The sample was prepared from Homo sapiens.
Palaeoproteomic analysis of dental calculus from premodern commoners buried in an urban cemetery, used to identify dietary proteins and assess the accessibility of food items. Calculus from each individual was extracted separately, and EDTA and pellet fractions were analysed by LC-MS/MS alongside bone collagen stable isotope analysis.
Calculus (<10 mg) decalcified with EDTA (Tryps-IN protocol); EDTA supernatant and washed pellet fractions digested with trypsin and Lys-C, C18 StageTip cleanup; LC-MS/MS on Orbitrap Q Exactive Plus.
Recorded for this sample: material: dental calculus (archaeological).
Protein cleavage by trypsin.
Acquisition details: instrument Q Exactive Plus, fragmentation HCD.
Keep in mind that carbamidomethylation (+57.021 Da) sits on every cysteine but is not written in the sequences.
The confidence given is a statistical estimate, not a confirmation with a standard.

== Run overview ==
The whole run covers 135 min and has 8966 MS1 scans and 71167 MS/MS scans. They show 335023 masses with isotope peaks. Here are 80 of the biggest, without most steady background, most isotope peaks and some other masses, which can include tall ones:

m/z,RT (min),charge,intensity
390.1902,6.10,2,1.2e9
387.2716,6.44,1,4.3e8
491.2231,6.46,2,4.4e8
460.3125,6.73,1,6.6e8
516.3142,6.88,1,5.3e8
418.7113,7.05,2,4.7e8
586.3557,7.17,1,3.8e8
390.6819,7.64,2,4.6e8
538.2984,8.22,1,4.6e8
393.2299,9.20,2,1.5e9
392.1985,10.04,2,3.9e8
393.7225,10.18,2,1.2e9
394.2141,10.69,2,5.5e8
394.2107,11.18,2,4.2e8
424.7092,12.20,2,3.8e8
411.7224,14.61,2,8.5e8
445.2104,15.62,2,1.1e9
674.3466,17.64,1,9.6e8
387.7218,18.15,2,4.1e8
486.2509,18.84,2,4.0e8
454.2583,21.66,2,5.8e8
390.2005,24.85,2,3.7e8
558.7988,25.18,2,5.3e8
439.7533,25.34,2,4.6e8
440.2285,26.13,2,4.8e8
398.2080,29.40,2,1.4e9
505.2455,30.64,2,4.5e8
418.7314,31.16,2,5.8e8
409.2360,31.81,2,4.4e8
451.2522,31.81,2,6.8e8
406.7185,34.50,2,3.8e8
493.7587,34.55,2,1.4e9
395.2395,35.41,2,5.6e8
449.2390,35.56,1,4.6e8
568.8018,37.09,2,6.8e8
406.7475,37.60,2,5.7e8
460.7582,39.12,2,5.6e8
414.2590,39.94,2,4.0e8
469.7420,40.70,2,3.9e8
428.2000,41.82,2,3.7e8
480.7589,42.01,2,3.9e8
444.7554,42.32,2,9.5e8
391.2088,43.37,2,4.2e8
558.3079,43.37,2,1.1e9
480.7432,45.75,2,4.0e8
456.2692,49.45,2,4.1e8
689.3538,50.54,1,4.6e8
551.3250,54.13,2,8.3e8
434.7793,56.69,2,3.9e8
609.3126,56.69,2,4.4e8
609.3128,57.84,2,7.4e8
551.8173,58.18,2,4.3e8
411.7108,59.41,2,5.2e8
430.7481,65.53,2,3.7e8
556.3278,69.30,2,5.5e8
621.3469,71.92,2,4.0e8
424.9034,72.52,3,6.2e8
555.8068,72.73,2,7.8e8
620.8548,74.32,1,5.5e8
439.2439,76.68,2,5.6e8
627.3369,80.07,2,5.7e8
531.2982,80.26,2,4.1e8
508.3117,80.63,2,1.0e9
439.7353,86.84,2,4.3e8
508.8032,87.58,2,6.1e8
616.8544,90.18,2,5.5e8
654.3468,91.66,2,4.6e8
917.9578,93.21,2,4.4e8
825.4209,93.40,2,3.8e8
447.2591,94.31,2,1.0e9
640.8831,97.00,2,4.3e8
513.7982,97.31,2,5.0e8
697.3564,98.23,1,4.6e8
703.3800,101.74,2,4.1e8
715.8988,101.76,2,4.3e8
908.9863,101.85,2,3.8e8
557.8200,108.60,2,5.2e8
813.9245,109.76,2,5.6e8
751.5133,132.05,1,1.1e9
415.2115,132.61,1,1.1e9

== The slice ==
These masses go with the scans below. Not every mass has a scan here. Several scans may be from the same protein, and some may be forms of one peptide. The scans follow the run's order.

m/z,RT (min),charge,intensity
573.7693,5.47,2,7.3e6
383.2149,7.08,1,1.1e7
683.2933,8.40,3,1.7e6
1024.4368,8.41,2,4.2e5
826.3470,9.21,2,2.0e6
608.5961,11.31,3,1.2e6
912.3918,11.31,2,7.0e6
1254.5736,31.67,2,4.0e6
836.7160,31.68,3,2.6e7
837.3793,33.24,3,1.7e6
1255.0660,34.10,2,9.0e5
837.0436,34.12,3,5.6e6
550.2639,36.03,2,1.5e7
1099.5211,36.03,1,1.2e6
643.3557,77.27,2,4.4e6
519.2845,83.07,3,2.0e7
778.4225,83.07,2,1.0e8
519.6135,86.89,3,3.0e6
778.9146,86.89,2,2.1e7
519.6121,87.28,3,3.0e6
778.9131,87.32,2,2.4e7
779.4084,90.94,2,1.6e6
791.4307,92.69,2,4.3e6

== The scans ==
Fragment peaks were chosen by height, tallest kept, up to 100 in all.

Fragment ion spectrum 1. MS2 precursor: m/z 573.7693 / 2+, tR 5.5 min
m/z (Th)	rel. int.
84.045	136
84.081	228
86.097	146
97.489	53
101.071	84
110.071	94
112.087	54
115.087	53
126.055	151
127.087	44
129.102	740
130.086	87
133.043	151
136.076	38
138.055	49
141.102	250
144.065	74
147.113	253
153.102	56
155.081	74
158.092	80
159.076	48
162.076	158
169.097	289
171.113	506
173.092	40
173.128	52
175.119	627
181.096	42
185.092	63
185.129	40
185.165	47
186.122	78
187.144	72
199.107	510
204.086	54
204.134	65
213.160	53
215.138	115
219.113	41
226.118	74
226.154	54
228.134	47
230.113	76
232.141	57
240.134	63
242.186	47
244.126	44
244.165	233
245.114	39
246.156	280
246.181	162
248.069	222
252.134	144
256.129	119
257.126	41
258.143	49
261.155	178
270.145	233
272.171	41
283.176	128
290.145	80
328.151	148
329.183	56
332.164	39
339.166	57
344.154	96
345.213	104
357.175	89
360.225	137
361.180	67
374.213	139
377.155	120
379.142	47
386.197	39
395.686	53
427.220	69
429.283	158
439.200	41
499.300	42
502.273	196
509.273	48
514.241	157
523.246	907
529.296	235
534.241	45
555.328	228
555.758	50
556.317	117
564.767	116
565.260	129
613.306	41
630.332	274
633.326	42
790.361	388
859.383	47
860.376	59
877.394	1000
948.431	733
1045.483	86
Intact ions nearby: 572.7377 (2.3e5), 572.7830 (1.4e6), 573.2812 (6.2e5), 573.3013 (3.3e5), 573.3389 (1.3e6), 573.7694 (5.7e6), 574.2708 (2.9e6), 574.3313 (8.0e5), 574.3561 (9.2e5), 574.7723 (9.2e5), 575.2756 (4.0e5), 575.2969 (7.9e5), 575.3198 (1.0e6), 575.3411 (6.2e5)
First choice: TPASCQQQAR - 0.99
Matched peaks: imm. Q-NH3 (84.045), imm. Q (101.071), imm. R-NH3 (112.087), imm. C(cam) (133.043), PA-CO internal (141.102), y1-NH3 (158.092), AS internal (159.076), PA internal (169.097), a2 (171.113), y1 (175.119), b2-H2O (181.096), b2 (199.107), y2 (246.156), SC internal (248.069), b3-H2O (252.134), PAS internal (256.129), QQ internal (257.126), b3 (270.145), a4 (329.183), b4-H2O (339.166), b4 (357.175), y3 (374.213), y6^2 (395.686), y7^2 (439.200), y4 (502.273), y9-H2O^2 (514.241), y9^2 (523.246), precursor-H2O^2 (564.767), precursor-NH3^2 (565.260), y5-NH3 (613.306), y5 (630.332), y6 (790.361), y7-H2O (859.383), y7 (877.394), y8 (948.431), y9 (1045.483)

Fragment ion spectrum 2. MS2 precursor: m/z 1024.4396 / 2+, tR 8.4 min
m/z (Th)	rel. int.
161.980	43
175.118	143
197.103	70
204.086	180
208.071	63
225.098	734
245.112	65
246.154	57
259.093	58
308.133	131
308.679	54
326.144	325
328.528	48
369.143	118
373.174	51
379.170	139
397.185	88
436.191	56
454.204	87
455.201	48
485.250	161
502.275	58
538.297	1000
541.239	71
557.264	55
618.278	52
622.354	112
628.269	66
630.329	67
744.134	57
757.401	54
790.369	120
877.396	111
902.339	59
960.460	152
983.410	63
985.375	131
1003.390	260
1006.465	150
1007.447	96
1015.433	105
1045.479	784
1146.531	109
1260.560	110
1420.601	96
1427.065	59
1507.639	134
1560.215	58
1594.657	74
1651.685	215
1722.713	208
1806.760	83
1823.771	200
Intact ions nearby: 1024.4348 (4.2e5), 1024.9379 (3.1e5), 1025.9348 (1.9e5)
Against scan 1, the neutral mass is about 901.34 Da heavier. The peaks in common include that scan's y1, y2, y4, y5, y6, y7 and y9.
First choice: SHTAGSSCNTPASCQQQAR - 0.99
Matched peaks: y1 (175.118), a2 (197.103), b2 (225.098), y2 (246.154), b3-H2O (308.133), b3 (326.144), b4-H2O (379.170), b4 (397.185), b5-H2O (436.191), b5 (454.204), y4-NH3 (485.250), y4 (502.275), b6 (541.239), b7 (628.269), y5 (630.329), y6 (790.369), y7 (877.396), b9 (902.339), b10-H2O (985.375), b10 (1003.390), precursor-H2O^2 (1015.433), y9 (1045.479), y10 (1146.531), y11 (1260.560), y12 (1420.601), y13 (1507.639), y14 (1594.657), y15 (1651.685), y16 (1722.713), y17-NH3 (1806.760), y17 (1823.771)

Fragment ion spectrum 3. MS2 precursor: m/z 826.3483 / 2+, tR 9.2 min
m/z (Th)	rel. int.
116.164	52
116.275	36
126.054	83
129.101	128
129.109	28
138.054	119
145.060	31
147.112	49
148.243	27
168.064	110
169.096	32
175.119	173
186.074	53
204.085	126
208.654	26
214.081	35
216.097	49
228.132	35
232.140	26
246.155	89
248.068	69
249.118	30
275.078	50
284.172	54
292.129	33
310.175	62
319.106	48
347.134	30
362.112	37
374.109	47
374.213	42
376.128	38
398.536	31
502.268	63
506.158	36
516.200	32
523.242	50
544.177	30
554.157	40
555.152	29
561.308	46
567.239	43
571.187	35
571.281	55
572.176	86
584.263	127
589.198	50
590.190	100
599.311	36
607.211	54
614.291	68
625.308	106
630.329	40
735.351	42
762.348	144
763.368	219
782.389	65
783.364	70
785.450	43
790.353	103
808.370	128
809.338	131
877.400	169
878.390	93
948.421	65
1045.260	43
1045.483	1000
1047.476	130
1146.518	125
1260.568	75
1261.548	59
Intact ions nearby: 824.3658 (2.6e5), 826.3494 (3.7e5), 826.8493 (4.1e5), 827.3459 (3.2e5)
Relative to scan 2, the neutral mass is about 396.18 Da lighter. Shared peaks include scan 2's y2, y4, y5, y6, y7, y9, y10 and y11. Moved by the same mass: that scan's b6 to 145.060 (b2 here), b9 to 506.158 (b5 here), b10 to 607.211 (b6 here).
First choice: GSSCNTPASCQQQAR - 0.99
Matched peaks: b2 (145.060), PA internal (169.096), y1 (175.119), b3-H2O (214.081), NT internal (216.097), y2 (246.155), SC internal (248.068), CN internal (275.078), ASC internal (319.106), SCN internal (362.112), b4-H2O (374.109), y3 (374.213), CNT internal (376.128), y4 (502.268), b5 (506.158), y9^2 (523.242), b6-H2O (589.198), b6-NH3 (590.190), b6 (607.211), y5 (630.329), y6 (790.353), y7 (877.400), y8 (948.421), y9 (1045.483), y10 (1146.518), y11 (1260.568)

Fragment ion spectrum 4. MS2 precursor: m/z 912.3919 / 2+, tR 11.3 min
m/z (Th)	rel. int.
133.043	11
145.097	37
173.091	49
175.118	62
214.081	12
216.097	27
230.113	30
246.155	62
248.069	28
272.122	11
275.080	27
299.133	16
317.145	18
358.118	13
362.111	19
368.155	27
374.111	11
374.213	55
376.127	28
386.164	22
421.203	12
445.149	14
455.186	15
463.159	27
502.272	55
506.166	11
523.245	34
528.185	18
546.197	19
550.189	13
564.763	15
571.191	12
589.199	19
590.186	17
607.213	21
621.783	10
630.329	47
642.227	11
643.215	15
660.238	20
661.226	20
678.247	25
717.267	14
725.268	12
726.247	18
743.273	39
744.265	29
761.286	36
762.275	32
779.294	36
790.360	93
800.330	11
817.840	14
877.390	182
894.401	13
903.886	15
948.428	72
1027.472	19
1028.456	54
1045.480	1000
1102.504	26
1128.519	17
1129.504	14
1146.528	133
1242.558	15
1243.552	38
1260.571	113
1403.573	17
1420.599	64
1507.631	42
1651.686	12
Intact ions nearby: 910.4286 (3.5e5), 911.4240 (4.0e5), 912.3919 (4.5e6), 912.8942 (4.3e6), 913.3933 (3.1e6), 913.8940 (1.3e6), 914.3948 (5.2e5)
Against scan 3, this peptide measures about 172.09 Da heavier. The peaks in common include that scan's y5, y6, y7, y8, y9, y9^2, y10 and y11. Shifted by that mass: that scan's b2 to 317.145 (b4 here), b5 to 678.247 (b7 here), b6 to 779.294 (b8 here).
First choice: TAGSSCNTPASCQQQAR - 0.99
Matched peaks: imm. C(cam) (133.043), a2 (145.097), b2 (173.091), y1 (175.118), NT internal (216.097), b3 (230.113), y2 (246.155), SC internal (248.069), CN internal (275.080), b4-H2O (299.133), b4 (317.145), CNT-H2O internal (358.118), SCN internal (362.111), y3 (374.213), CNT internal (376.127), b5-H2O (386.164), SCNT internal (463.159), y4 (502.272), y9^2 (523.245), b6-H2O (546.197), y10-H2O^2 (564.763), y11-H2O^2 (621.783), y5 (630.329), b7-H2O (660.238), b7-NH3 (661.226), b7 (678.247), b8-H2O (761.286), b8-NH3 (762.275), b8 (779.294), y6 (790.360), y15-NH3^2 (817.840), y7 (877.390), y8 (948.428), y9-H2O (1027.472), y9-NH3 (1028.456), y9 (1045.480), y10-H2O (1128.519), y10-NH3 (1129.504), y10 (1146.528), y11-H2O (1242.558), y11-NH3 (1243.552), y11 (1260.571), y12-NH3 (1403.573), y12 (1420.599), y13 (1507.631), y15 (1651.686)

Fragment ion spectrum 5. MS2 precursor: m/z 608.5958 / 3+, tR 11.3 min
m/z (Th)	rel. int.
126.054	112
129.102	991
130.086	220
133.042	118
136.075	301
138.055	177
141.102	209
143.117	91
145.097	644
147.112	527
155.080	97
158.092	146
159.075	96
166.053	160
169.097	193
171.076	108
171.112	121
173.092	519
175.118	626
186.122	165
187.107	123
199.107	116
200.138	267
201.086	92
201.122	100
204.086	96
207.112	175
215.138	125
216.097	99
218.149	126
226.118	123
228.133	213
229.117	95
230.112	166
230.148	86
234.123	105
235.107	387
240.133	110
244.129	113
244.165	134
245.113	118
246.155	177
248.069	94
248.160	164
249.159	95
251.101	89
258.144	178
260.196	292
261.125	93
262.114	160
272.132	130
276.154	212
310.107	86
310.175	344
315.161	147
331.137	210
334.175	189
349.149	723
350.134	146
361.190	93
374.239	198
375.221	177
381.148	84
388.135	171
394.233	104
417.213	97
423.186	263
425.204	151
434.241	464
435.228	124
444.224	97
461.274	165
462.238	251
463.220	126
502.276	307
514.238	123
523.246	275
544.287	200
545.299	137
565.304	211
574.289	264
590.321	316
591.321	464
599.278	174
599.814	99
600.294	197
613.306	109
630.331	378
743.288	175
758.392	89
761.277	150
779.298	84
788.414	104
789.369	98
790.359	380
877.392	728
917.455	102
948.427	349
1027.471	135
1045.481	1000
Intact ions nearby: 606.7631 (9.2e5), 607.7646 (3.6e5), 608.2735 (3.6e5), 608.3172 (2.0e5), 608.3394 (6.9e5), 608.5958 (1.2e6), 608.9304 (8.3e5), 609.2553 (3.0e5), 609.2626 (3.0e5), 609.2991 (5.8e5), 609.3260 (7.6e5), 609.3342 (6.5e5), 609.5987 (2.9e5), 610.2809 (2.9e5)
Same neutral mass as scan 4, at another charge and at about the same time. Recurring here: that scan's y2, y4, y5, y6, y7, y8, y9 and y9^2.
First choice: TAGSSCNTPASCQQQAR - 0.99
Matched peaks: imm. C(cam) (133.042), a2 (145.097), b2-H2O (155.080), y1-NH3 (158.092), b2 (173.092), y1 (175.118), AGS internal (216.097), b3 (230.112), y2 (246.155), y4 (502.276), y9-H2O^2 (514.238), y9^2 (523.246), y5-NH3 (613.306), y5 (630.331), b8-H2O (761.277), b8 (779.298), y6 (790.359), y7 (877.392), y8 (948.427), y9-H2O (1027.471), y9 (1045.481)

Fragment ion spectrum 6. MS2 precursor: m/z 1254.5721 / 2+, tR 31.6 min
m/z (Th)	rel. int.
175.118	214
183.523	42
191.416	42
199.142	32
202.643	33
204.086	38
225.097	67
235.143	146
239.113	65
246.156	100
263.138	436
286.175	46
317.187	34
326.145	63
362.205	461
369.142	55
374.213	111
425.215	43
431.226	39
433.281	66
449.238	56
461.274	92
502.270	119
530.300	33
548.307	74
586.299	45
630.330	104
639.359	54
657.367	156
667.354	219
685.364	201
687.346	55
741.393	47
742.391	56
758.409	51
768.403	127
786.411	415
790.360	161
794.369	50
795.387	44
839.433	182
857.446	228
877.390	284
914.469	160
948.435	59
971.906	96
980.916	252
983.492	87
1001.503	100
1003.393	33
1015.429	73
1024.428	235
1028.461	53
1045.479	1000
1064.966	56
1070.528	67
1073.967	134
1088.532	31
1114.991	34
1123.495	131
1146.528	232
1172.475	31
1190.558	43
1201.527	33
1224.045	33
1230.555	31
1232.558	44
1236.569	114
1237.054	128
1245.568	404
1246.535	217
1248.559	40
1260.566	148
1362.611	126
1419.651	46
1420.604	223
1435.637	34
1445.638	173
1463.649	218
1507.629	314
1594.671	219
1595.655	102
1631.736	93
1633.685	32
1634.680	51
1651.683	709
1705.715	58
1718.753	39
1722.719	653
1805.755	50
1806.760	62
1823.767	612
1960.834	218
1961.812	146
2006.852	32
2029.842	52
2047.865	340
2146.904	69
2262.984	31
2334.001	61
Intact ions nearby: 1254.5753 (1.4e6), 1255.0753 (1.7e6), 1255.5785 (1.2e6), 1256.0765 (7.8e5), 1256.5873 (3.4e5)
Relative to scan 2, this peptide measures about 460.27 Da heavier. Shared peaks include that scan's y10, y11, y12, y13, y14, y15, y16 and y17. Shifted by that mass: that scan's b2 to 685.364 (b6 here), b3 to 786.411 (b7 here), b4 to 857.446 (b8 here), b5 to 914.469 (b9 here), b6 to 1001.503 (b10 here).
First choice: YVVVSHTAGSSCNTPASCQQQAR - 0.99
Matched peaks: y1 (175.118), VV internal (199.142), SH internal (225.097), a2 (235.143), HT internal (239.113), y2 (246.156), b2 (263.138), VVS internal (286.175), SHT internal (326.145), b3 (362.205), y3 (374.213), VSHT internal (425.215), a4 (433.281), b4 (461.274), y4 (502.270), b5-H2O (530.300), b5 (548.307), y5 (630.330), a6 (657.367), b6-H2O (667.354), b6 (685.364), b7-H2O (768.403), b7 (786.411), y6 (790.360), b8-H2O (839.433), b8 (857.446), y7 (877.390), b9 (914.469), y8 (948.435), y18-H2O^2 (971.906), y18^2 (980.916), b10-H2O (983.492), b10 (1001.503), y19-H2O^2 (1015.429), y19^2 (1024.428), y9-NH3 (1028.461), y9 (1045.479), y20-H2O^2 (1064.966), b11-H2O (1070.528), y20^2 (1073.967), b11 (1088.532), y21-NH3^2 (1114.991), y21^2 (1123.495), y10 (1146.528), b12-H2O (1230.555), precursor-H2O^2 (1245.568), b12 (1248.559), y11 (1260.566), b13 (1362.611), y12 (1420.604), b14-H2O (1445.638), b14 (1463.649), y13 (1507.629), y14 (1594.671), b16 (1631.736), y15-H2O (1633.685), y15-H2O iso1 (1634.680), y15 (1651.683), y16 (1722.719), y17-H2O (1805.755), y17-NH3 (1806.760), y17 (1823.767), y18 (1960.834), b19 (2006.852), y19-H2O (2029.842), y19 (2047.865), y20 (2146.904), b21 (2262.984), b22 (2334.001)

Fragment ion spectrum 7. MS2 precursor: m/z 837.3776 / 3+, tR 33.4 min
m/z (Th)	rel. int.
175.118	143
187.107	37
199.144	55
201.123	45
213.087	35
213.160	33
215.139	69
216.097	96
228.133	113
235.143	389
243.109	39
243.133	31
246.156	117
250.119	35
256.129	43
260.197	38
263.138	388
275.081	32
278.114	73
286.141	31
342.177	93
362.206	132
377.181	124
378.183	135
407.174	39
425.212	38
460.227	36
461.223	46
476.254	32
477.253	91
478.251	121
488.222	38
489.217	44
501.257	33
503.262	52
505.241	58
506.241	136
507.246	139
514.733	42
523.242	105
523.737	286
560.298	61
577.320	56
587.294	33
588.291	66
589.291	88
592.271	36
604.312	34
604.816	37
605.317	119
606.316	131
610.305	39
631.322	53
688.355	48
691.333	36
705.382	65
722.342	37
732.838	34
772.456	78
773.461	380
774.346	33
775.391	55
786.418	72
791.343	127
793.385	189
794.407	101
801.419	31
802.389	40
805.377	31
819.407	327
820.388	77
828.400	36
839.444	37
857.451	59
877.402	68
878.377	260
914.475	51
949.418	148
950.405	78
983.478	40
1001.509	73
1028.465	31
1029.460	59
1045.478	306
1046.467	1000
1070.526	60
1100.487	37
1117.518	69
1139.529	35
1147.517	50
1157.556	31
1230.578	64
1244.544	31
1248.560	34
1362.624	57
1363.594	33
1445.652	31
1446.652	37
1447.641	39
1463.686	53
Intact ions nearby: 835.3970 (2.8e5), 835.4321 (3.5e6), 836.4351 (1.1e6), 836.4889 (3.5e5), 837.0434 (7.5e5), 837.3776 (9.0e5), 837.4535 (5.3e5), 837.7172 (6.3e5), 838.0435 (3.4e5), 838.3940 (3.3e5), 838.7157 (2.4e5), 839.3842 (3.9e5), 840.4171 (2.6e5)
First choice: YVVVSHTAGSSCNTPASCQQQ[+0.9840]AR at M+1 - 0.85
Matched peaks: y1 (175.118), VS internal (187.107), VV internal (199.144), NT internal (216.097), a2 (235.143), y2 (246.156), PAS internal (256.129), b2 (263.138), CN internal (275.081), b3 (362.206), VSHT internal (425.212), b10^2 (501.257), y4 (503.262), y9-H2O^2 (514.733), y9^2 (523.737), y5 (631.322), b7 (786.418), y6 (791.343), b8-H2O (839.444), b8 (857.451), y7 (878.377), b9 (914.475), y8 (949.418), b10-H2O (983.478), b10 (1001.509), y9-H2O (1028.465), y9-NH3 (1029.460), y9 (1046.467), b11-H2O (1070.526), y10 (1147.517), b12-H2O (1230.578), y11-NH3 (1244.544), b12 (1248.560), b13 (1362.624), b14-H2O (1445.652), b14-NH3 (1446.652), b14 (1463.686)

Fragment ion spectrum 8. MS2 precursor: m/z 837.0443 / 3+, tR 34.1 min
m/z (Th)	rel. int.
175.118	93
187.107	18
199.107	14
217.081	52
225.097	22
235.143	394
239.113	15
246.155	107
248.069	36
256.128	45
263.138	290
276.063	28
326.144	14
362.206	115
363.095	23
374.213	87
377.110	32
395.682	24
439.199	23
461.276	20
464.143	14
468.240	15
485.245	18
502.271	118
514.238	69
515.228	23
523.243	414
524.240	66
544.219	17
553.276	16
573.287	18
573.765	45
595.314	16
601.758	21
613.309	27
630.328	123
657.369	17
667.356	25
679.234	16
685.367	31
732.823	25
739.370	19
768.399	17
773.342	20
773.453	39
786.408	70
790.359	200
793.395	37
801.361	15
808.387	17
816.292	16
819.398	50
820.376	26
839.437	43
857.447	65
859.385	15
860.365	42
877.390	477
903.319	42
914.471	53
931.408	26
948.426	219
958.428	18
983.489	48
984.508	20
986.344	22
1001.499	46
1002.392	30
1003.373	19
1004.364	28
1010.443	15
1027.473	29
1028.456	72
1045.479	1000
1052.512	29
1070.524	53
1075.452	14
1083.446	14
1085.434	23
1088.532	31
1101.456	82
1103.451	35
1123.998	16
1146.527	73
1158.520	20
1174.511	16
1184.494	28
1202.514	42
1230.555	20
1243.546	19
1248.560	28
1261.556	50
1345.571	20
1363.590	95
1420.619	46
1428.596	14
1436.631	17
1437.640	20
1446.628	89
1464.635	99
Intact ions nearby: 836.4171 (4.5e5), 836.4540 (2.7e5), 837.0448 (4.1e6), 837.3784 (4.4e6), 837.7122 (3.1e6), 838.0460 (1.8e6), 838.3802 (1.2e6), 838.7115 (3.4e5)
Relative to scan 6, the neutral mass is about 0.98 Da heavier. The peaks in common include that scan's y3, y4, y5, y6, y7, y8, y9 and y10. Shifted by that mass, divided by the ion's charge: scan 6's b13 to 1363.590, b14 to 1464.635, y11 to 1261.556, y21^2 to 1123.998.
First choice: YVVVSHTAGSSCN[+0.9840]TPASCQQQAR - 0.99
Matched peaks: y1 (175.118), VS internal (187.107), TP internal (199.107), N[+0.9840]T internal (217.081), SH internal (225.097), a2 (235.143), HT internal (239.113), y2 (246.155), SC internal (248.069), PAS internal (256.128), b2 (263.138), CN[+0.9840] internal (276.063), SHT internal (326.144), b3 (362.206), SCN[+0.9840] internal (363.095), y3 (374.213), CN[+0.9840]T internal (377.110), y6^2 (395.682), y7^2 (439.199), b4 (461.276), SCN[+0.9840]T internal (464.143), y4-NH3 (485.245), y4 (502.271), y9-H2O^2 (514.238), y9^2 (523.243), PASCQ internal (544.219), y10^2 (573.765), y5-NH3 (613.309), y5 (630.328), a6 (657.369), b6-H2O (667.356), b6 (685.367), b14^2 (732.823), b7-H2O (768.399), b7 (786.408), y6 (790.359), b8-H2O (839.437), b8 (857.447), y7-H2O (859.385), y7-NH3 (860.365), y7 (877.390), b9 (914.471), y8-NH3 (931.408), y8 (948.426), b10-H2O (983.489), b10 (1001.499), y9-H2O (1027.473), y9-NH3 (1028.456), y9 (1045.479), b11-H2O (1070.524), b11 (1088.532), y21^2 (1123.998), y10 (1146.527), b12-H2O (1230.555), y11-H2O (1243.546), b12 (1248.560), y11 (1261.556), b13-H2O (1345.571), b13 (1363.590), b14-H2O (1446.628), b14 (1464.635)

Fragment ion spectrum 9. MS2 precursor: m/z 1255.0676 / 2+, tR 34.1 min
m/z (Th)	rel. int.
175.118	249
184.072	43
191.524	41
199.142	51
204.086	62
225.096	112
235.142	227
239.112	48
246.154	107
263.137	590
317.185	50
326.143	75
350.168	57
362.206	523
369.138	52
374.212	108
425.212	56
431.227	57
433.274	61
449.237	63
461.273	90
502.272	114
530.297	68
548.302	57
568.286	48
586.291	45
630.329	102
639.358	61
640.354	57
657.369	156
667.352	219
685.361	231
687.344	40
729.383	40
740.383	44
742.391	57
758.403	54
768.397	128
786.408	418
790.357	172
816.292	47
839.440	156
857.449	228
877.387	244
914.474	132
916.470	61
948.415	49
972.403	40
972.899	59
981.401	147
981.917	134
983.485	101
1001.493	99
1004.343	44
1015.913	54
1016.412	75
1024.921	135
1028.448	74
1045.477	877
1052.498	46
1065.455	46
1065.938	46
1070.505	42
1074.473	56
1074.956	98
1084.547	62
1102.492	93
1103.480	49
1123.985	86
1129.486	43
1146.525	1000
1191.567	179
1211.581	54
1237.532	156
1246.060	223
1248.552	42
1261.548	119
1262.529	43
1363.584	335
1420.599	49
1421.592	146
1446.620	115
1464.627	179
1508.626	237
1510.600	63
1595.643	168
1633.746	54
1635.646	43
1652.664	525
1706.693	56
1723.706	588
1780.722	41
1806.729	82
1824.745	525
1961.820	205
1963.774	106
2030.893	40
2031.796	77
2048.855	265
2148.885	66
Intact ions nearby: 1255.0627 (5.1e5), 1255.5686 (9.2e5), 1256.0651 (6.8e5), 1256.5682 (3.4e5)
Same neutral mass as scan 8, in a different charge state and at about the same time. The peaks in common include that scan's y5, y6, y7, y8, y9, y10, y11 and y21^2.
First choice: YVVVSHTAGSSCN[+0.9840]TPASCQQQAR - 0.99
Matched peaks: y1 (175.118), VV internal (199.142), SH internal (225.096), a2 (235.142), HT internal (239.112), y2 (246.154), b2 (263.137), SHT internal (326.143), b3 (362.206), y3 (374.212), VSHT internal (425.212), b4 (461.273), y4 (502.272), b5-H2O (530.297), b5 (548.302), y5 (630.329), a6 (657.369), b6-H2O (667.352), b6 (685.361), b7-H2O (768.397), b7 (786.408), y6 (790.357), b8-H2O (839.440), b8 (857.449), y7 (877.387), b9 (914.474), y8 (948.415), y18-H2O^2 (972.403), y18-NH3^2 (972.899), y18^2 (981.401), b10-H2O (983.485), b10 (1001.493), y19-H2O^2 (1015.913), y19-NH3^2 (1016.412), y19^2 (1024.921), y9-NH3 (1028.448), y9 (1045.477), y20-H2O^2 (1065.455), y20-NH3^2 (1065.938), b11-H2O (1070.505), y21^2 (1123.985), y10-NH3 (1129.486), y10 (1146.525), precursor-H2O^2 (1246.060), b12 (1248.552), y11 (1261.548), b13 (1363.584), y12 (1421.592), b14-H2O (1446.620), b14 (1464.627), y13 (1508.626), y14 (1595.643), y15-NH3 (1635.646), y15 (1652.664), y16-NH3 (1706.693), y16 (1723.706), y17-H2O (1806.729), y17 (1824.745), y18 (1961.820), y19-NH3 (2031.796), y19 (2048.855)

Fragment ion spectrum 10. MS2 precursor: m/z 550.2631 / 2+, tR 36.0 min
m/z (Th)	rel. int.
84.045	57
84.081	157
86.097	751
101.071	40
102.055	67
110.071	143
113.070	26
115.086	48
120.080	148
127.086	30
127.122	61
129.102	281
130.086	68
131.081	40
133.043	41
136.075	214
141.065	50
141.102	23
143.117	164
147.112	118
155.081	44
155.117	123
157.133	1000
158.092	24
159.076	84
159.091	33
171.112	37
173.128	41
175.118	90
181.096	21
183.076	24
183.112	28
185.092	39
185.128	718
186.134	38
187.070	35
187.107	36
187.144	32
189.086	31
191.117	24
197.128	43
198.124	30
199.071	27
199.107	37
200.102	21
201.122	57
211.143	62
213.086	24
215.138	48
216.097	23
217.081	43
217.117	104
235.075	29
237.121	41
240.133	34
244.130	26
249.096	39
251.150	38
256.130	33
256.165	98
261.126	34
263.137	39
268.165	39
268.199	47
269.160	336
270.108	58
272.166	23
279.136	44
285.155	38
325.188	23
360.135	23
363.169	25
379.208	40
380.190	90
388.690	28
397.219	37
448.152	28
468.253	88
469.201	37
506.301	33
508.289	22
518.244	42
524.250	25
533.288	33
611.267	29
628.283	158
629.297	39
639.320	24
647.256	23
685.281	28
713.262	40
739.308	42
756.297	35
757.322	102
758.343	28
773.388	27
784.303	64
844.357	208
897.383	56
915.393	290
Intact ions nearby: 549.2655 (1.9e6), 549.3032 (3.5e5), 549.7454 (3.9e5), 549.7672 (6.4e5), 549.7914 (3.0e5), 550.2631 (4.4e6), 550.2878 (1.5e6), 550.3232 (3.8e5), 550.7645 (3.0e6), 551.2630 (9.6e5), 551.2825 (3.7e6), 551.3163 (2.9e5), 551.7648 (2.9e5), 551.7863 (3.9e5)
First choice: ALASECAQHL - 0.99
Matched peaks: imm. E-H2O (84.045), imm. L/I (86.097), imm. Q (101.071), imm. E (102.055), imm. H (110.071), AS-CO internal (131.081), imm. C(cam) (133.043), AS-H2O internal (141.065), a2 (157.133), AS internal (159.076), b2 (185.128), SE-CO internal (189.086), SE-H2O internal (199.071), AQ internal (200.102), SE internal (217.081), y2-H2O (251.150), b3 (256.165), y2 (269.160), b4-H2O (325.188), CAQ internal (360.135), y3-H2O (379.208), y3-NH3 (380.190), y3 (397.219), y4 (468.253), y5 (628.283), y6-H2O (739.308), y6 (757.322), y7 (844.357), y8-H2O (897.383), y8 (915.393)

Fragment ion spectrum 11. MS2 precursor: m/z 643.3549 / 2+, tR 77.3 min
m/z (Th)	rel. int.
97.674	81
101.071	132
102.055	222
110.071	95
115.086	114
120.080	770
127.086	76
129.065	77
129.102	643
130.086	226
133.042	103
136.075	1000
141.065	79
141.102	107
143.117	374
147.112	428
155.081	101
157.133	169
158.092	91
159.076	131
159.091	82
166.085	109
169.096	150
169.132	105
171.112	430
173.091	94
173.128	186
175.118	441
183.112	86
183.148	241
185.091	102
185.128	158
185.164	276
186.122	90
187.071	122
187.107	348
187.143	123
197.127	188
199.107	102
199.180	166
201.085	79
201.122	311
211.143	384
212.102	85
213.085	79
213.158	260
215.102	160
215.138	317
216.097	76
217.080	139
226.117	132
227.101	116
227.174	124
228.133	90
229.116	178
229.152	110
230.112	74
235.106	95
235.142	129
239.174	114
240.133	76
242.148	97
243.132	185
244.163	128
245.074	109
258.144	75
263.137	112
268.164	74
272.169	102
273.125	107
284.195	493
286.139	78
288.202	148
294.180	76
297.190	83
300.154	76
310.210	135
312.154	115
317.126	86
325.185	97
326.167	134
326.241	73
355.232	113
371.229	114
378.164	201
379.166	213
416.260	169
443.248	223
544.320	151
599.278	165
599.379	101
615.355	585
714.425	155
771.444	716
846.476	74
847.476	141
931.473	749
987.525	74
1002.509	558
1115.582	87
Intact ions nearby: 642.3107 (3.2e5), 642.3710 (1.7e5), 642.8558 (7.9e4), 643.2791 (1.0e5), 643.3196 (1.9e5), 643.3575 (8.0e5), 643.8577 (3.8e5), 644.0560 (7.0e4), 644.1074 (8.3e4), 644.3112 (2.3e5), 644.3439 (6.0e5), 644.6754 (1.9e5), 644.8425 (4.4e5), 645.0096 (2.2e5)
First choice: GLLACGVAQGALR - 0.99
Matched peaks: imm. Q (101.071), imm. C(cam) (133.042), a2 (143.117), y1-NH3 (158.092), b2 (171.112), y1 (175.118), GVA internal (228.133), GAL internal (242.148), b3 (284.195), y2 (288.202), CGV internal (317.126), b4 (355.232), y4 (416.260), y5 (544.320), y6 (615.355), y7 (714.425), y8 (771.444), y9 (931.473), y10 (1002.509)

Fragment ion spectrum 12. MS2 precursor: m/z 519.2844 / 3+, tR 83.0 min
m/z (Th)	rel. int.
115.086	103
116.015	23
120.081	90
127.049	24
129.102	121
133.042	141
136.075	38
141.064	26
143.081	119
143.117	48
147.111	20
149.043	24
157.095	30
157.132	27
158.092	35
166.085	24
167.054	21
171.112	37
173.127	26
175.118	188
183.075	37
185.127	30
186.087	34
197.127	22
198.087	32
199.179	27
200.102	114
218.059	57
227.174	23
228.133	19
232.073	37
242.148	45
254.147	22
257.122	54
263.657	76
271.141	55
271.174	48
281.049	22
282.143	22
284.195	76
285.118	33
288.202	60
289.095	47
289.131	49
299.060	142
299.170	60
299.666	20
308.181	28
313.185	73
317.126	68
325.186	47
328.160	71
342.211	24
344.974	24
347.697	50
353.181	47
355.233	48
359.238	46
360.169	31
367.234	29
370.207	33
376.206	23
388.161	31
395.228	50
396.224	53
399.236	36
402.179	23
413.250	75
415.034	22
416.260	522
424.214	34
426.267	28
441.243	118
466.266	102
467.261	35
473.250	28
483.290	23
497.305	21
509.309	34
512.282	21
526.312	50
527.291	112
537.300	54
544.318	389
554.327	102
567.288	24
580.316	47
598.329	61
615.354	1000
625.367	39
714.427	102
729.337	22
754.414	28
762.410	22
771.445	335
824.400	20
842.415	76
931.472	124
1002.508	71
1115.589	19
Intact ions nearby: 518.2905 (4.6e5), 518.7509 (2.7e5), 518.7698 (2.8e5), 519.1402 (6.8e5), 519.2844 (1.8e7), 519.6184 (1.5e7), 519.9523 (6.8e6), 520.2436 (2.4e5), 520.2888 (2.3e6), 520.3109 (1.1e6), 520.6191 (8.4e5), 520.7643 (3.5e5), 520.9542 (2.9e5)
Against scan 11, the neutral mass is about 270.14 Da heavier. The peaks in common include scan 11's y2, y4, y5, y6, y7, y8, y9 and y10. Moved by the same mass: scan 11's b2 to 441.243 (b5 here), b3 to 554.327 (b6 here), b4 to 625.367 (b7 here).
First choice: AAQGLLACGVAQGALR - 0.99
Matched peaks: a2 (115.086), GV-CO internal (129.102), imm. C(cam) (133.042), b2 (143.081), GL-CO internal (143.117), GV internal (157.095), LA-CO internal (157.132), y1-NH3 (158.092), GL internal (171.112), y1 (175.118), LA internal (185.127), QG internal (186.087), LL-CO internal (199.179), AQ internal (200.102), CG internal (218.059), LL internal (227.174), GVA internal (228.133), AC internal (232.073), GAL internal (242.148), AQG internal (257.122), b3 (271.141), y2-NH3 (271.174), GLL internal (284.195), y2 (288.202), ACG internal (289.095), QGL internal (299.170), y6-NH3^2 (299.666), y6^2 (308.181), CGV internal (317.126), b4 (328.160), y3-NH3 (342.211), GLLA internal (355.233), y3 (359.238), AQGL internal (370.207), ACGV internal (388.161), y4-NH3 (399.236), LACG internal (402.179), a5 (413.250), y4 (416.260), b5-NH3 (424.214), b5 (441.243), y5-NH3 (527.291), b6-NH3 (537.300), y5 (544.318), b6 (554.327), y6-NH3 (598.329), y6 (615.354), b7 (625.367), y7 (714.427), y8-NH3 (754.414), y8 (771.445), b9-H2O (824.400), b9 (842.415), y9 (931.472), y10 (1002.508), y11 (1115.589)

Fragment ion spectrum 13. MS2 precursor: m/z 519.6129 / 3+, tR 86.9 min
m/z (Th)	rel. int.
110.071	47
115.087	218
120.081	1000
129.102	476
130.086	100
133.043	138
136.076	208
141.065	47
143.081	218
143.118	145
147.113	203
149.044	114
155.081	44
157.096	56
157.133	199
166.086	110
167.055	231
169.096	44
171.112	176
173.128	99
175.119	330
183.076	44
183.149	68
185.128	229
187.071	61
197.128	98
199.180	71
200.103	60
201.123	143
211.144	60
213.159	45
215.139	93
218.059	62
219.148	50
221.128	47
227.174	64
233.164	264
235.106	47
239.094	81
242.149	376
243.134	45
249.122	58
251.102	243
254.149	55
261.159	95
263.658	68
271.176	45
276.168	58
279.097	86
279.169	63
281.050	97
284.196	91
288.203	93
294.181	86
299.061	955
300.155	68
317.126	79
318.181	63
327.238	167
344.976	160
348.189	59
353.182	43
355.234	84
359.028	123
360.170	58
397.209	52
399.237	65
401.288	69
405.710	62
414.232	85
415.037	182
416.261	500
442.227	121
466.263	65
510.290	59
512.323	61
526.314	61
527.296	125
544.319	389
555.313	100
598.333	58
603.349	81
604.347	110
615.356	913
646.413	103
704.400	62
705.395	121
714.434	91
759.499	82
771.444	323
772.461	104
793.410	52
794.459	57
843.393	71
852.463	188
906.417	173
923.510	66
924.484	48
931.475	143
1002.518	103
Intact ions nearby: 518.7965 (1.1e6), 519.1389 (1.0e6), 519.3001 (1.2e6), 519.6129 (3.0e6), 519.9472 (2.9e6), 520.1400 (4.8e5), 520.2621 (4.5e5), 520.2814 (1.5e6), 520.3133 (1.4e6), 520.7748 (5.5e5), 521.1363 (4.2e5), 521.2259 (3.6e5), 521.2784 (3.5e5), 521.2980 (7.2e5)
Against scan 12, the neutral mass is about 0.99 Da heavier. Shared peaks include scan 12's y1, y2, y4, y5, y6, y8, y9 and y10. Moved by the same mass: that scan's b5 to 442.227, b6 to 555.313.
First choice: AAQ[+0.9840]GLLACGVAQGALR - 0.95
Matched peaks: a2 (115.087), imm. C(cam) (133.043), b2 (143.081), y1 (175.119), GAL internal (242.149), y2-NH3 (271.176), GLL internal (284.196), y2 (288.203), Q[+0.9840]GL internal (300.155), CGV internal (317.126), GLLA internal (355.234), y4-NH3 (399.237), a5 (414.232), y4 (416.261), b5 (442.227), y5-NH3 (527.296), y5 (544.319), b6 (555.313), y6-NH3 (598.333), y6 (615.356), y8 (771.444), y9 (931.475), y10 (1002.518)

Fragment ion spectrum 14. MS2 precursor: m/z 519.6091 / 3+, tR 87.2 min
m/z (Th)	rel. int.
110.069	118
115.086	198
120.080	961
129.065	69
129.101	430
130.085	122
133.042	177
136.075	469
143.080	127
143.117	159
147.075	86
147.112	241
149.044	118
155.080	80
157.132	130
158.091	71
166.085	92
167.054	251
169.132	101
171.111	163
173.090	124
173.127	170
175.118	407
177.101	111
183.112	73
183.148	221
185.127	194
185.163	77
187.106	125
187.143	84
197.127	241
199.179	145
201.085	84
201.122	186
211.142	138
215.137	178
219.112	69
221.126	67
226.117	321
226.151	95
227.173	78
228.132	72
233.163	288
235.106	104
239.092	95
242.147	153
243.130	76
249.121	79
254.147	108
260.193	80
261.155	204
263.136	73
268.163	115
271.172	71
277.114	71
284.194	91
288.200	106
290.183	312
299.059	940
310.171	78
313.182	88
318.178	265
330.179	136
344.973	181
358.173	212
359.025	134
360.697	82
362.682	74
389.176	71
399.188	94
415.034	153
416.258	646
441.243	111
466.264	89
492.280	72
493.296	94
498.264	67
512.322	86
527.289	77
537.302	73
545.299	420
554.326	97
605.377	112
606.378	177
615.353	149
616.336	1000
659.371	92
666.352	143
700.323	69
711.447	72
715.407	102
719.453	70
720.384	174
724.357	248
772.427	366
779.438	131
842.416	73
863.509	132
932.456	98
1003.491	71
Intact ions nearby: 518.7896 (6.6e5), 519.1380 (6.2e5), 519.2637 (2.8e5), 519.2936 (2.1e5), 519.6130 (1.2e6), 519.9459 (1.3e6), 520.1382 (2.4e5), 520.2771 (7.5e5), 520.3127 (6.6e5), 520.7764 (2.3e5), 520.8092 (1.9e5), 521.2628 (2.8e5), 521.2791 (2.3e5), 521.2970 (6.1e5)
The same precursor as scan 13 and at about the same time. A modification may sit on another residue here, which would move the fragments between the two sites. Shared peaks include scan 13's b2, y1, y2 and y4.
First choice: AAQGLLACGVAQ[+0.9840]GALR - 0.99
Matched peaks: a2 (115.086), imm. C(cam) (133.042), b2 (143.080), y1-NH3 (158.091), y1 (175.118), GVA internal (228.132), GAL internal (242.147), y2-NH3 (271.172), GLL internal (284.194), y2 (288.200), y4 (416.258), b5 (441.243), b6-NH3 (537.302), y5 (545.299), b6 (554.326), y6 (616.336), y7 (715.407), y8 (772.427), b9 (842.416), y9 (932.456), y10 (1003.491)

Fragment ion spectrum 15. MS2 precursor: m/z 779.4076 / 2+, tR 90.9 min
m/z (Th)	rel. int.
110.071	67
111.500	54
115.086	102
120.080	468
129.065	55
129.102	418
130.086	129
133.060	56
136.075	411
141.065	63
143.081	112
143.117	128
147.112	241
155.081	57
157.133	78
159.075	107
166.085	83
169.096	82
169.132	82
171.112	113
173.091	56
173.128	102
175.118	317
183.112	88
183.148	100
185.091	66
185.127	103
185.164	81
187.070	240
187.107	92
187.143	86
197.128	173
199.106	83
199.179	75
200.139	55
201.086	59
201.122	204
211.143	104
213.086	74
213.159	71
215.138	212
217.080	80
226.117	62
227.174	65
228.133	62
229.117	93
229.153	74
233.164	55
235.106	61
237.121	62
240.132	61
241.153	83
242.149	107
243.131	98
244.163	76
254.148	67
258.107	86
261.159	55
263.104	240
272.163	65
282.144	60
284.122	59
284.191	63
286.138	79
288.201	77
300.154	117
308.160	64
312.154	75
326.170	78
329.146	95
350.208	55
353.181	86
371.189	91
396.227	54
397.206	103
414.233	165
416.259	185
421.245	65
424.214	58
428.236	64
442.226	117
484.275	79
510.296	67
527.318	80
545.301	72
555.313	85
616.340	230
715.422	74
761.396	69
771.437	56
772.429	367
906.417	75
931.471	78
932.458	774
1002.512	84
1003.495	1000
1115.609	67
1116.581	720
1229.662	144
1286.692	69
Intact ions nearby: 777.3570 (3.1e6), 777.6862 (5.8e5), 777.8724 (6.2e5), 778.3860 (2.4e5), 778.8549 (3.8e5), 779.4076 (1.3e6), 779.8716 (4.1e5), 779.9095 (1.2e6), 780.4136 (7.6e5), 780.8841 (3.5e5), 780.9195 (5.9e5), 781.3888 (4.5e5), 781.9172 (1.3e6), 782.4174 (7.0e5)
Against scan 13, this peptide measures about 0.98 Da heavier. The peaks in common include scan 13's b2, b5, b6, y1, y2 and y4. Shifted by that mass: scan 13's y5 to 545.301, y6 to 616.340, y8 to 772.429, y9 to 932.458, y10 to 1003.495.
First choice: AAQ[+0.9840]GLLACGVAQ[+0.9840]GALR - 0.98
Matched peaks: a2 (115.086), b2 (143.081), y1 (175.118), GVA internal (228.133), GAL internal (242.149), AQ[+0.9840]G internal (258.107), y2 (288.201), Q[+0.9840]GL internal (300.154), b4 (329.146), AQ[+0.9840]GL internal (371.189), a5 (414.233), y4 (416.259), b5-H2O (424.214), b5 (442.226), a6 (527.318), y5 (545.301), b6 (555.313), y6 (616.340), y8 (772.429), y9 (932.458), y10 (1003.495), y11 (1116.581), y12 (1229.662), y13 (1286.692)

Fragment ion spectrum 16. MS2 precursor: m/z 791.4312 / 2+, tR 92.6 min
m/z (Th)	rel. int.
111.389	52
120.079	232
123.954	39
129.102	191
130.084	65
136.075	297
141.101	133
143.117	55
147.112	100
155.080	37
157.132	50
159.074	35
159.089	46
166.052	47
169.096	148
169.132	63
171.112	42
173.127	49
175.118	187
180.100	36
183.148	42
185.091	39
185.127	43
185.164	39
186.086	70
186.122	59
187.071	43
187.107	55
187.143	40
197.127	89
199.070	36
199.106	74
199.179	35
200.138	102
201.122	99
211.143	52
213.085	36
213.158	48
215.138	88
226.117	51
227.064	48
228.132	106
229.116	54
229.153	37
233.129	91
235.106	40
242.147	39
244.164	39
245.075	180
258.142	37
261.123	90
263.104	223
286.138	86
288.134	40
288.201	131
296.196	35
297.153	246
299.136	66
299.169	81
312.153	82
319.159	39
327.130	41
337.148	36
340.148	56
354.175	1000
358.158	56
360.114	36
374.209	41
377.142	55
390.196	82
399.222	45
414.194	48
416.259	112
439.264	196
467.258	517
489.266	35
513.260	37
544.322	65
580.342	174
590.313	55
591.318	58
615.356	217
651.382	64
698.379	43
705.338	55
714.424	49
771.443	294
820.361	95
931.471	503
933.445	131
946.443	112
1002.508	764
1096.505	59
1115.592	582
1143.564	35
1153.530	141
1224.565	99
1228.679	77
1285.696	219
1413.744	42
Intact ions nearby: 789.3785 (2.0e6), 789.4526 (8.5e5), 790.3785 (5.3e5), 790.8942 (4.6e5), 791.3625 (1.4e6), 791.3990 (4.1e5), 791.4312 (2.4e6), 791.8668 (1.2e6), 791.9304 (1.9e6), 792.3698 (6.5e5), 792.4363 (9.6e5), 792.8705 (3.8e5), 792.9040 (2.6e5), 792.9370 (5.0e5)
Compared with scan 12, the neutral mass is about 26.02 Da heavier. Recurring here: that scan's y4, y5, y6, y7, y8, y9, y10 and y11. Shifted by that mass: that scan's b2 to 169.096, b3 to 297.153, b4 to 354.175, b5 to 467.258, b6 to 580.342.
First choice: [+26.0157]-AAQGLLACGVAQGALR - 0.90
Matched peaks: a2 (141.101), GL-CO internal (143.117), LA-CO internal (157.132), b2 (169.096), GL internal (171.112), y1 (175.118), LA internal (185.127), QG internal (186.086), GVA internal (228.132), GAL internal (242.147), y2 (288.201), b3 (297.153), QGL internal (299.169), b4-NH3 (337.148), b4 (354.175), y4 (416.259), a5 (439.264), b5 (467.258), y5 (544.322), b6 (580.342), y6 (615.356), b7 (651.382), y7 (714.424), y8 (771.443), y9 (931.471), y10 (1002.508), y11 (1115.592), y12 (1228.679), y13 (1285.696), y14 (1413.744)

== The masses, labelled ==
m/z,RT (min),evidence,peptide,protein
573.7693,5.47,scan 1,TPASCQQQAR,PGLYRP1
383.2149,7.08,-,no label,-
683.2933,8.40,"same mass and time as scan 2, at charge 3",SHTAGSSCNTPASCQQQAR,PGLYRP1
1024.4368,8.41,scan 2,SHTAGSSCNTPASCQQQAR,PGLYRP1
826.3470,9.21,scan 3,GSSCNTPASCQQQAR,PGLYRP1
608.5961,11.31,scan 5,TAGSSCNTPASCQQQAR,PGLYRP1
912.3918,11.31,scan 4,TAGSSCNTPASCQQQAR,PGLYRP1
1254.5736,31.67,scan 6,YVVVSHTAGSSCNTPASCQQQAR,PGLYRP1
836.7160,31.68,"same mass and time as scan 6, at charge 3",YVVVSHTAGSSCNTPASCQQQAR,PGLYRP1
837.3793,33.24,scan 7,YVVVSHTAGSSCNTPASCQQQ[+0.9840]AR at M+1,PGLYRP1
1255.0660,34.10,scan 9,YVVVSHTAGSSCN[+0.9840]TPASCQQQAR,PGLYRP1
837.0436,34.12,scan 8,YVVVSHTAGSSCN[+0.9840]TPASCQQQAR,PGLYRP1
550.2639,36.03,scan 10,ALASECAQHL,PGLYRP1
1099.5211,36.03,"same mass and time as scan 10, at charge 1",ALASECAQHL,PGLYRP1
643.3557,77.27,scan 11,GLLACGVAQGALR,PGLYRP1
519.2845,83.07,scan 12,AAQGLLACGVAQGALR,PGLYRP1
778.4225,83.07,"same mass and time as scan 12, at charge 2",AAQGLLACGVAQGALR,PGLYRP1
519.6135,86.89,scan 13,AAQ[+0.9840]GLLACGVAQGALR,PGLYRP1
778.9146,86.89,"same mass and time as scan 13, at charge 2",AAQ[+0.9840]GLLACGVAQGALR,PGLYRP1
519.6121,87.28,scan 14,AAQGLLACGVAQ[+0.9840]GALR,PGLYRP1
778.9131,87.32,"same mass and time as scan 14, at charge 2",AAQGLLACGVAQ[+0.9840]GALR,PGLYRP1
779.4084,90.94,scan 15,AAQ[+0.9840]GLLACGVAQ[+0.9840]GALR,PGLYRP1
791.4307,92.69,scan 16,[+26.0157]-AAQGLLACGVAQGALR,PGLYRP1

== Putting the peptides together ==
- Scans 1, 2, 3, 4, 5, 6, 7, 8, 9, 10, 11, 12, 13, 14, 15 and 16: 8 peptides of Peptidoglycan recognition protein 1 (PGLYRP1, O75594). These scans cover residues 41-50, 56-78 and 147-162 of its 196 residues.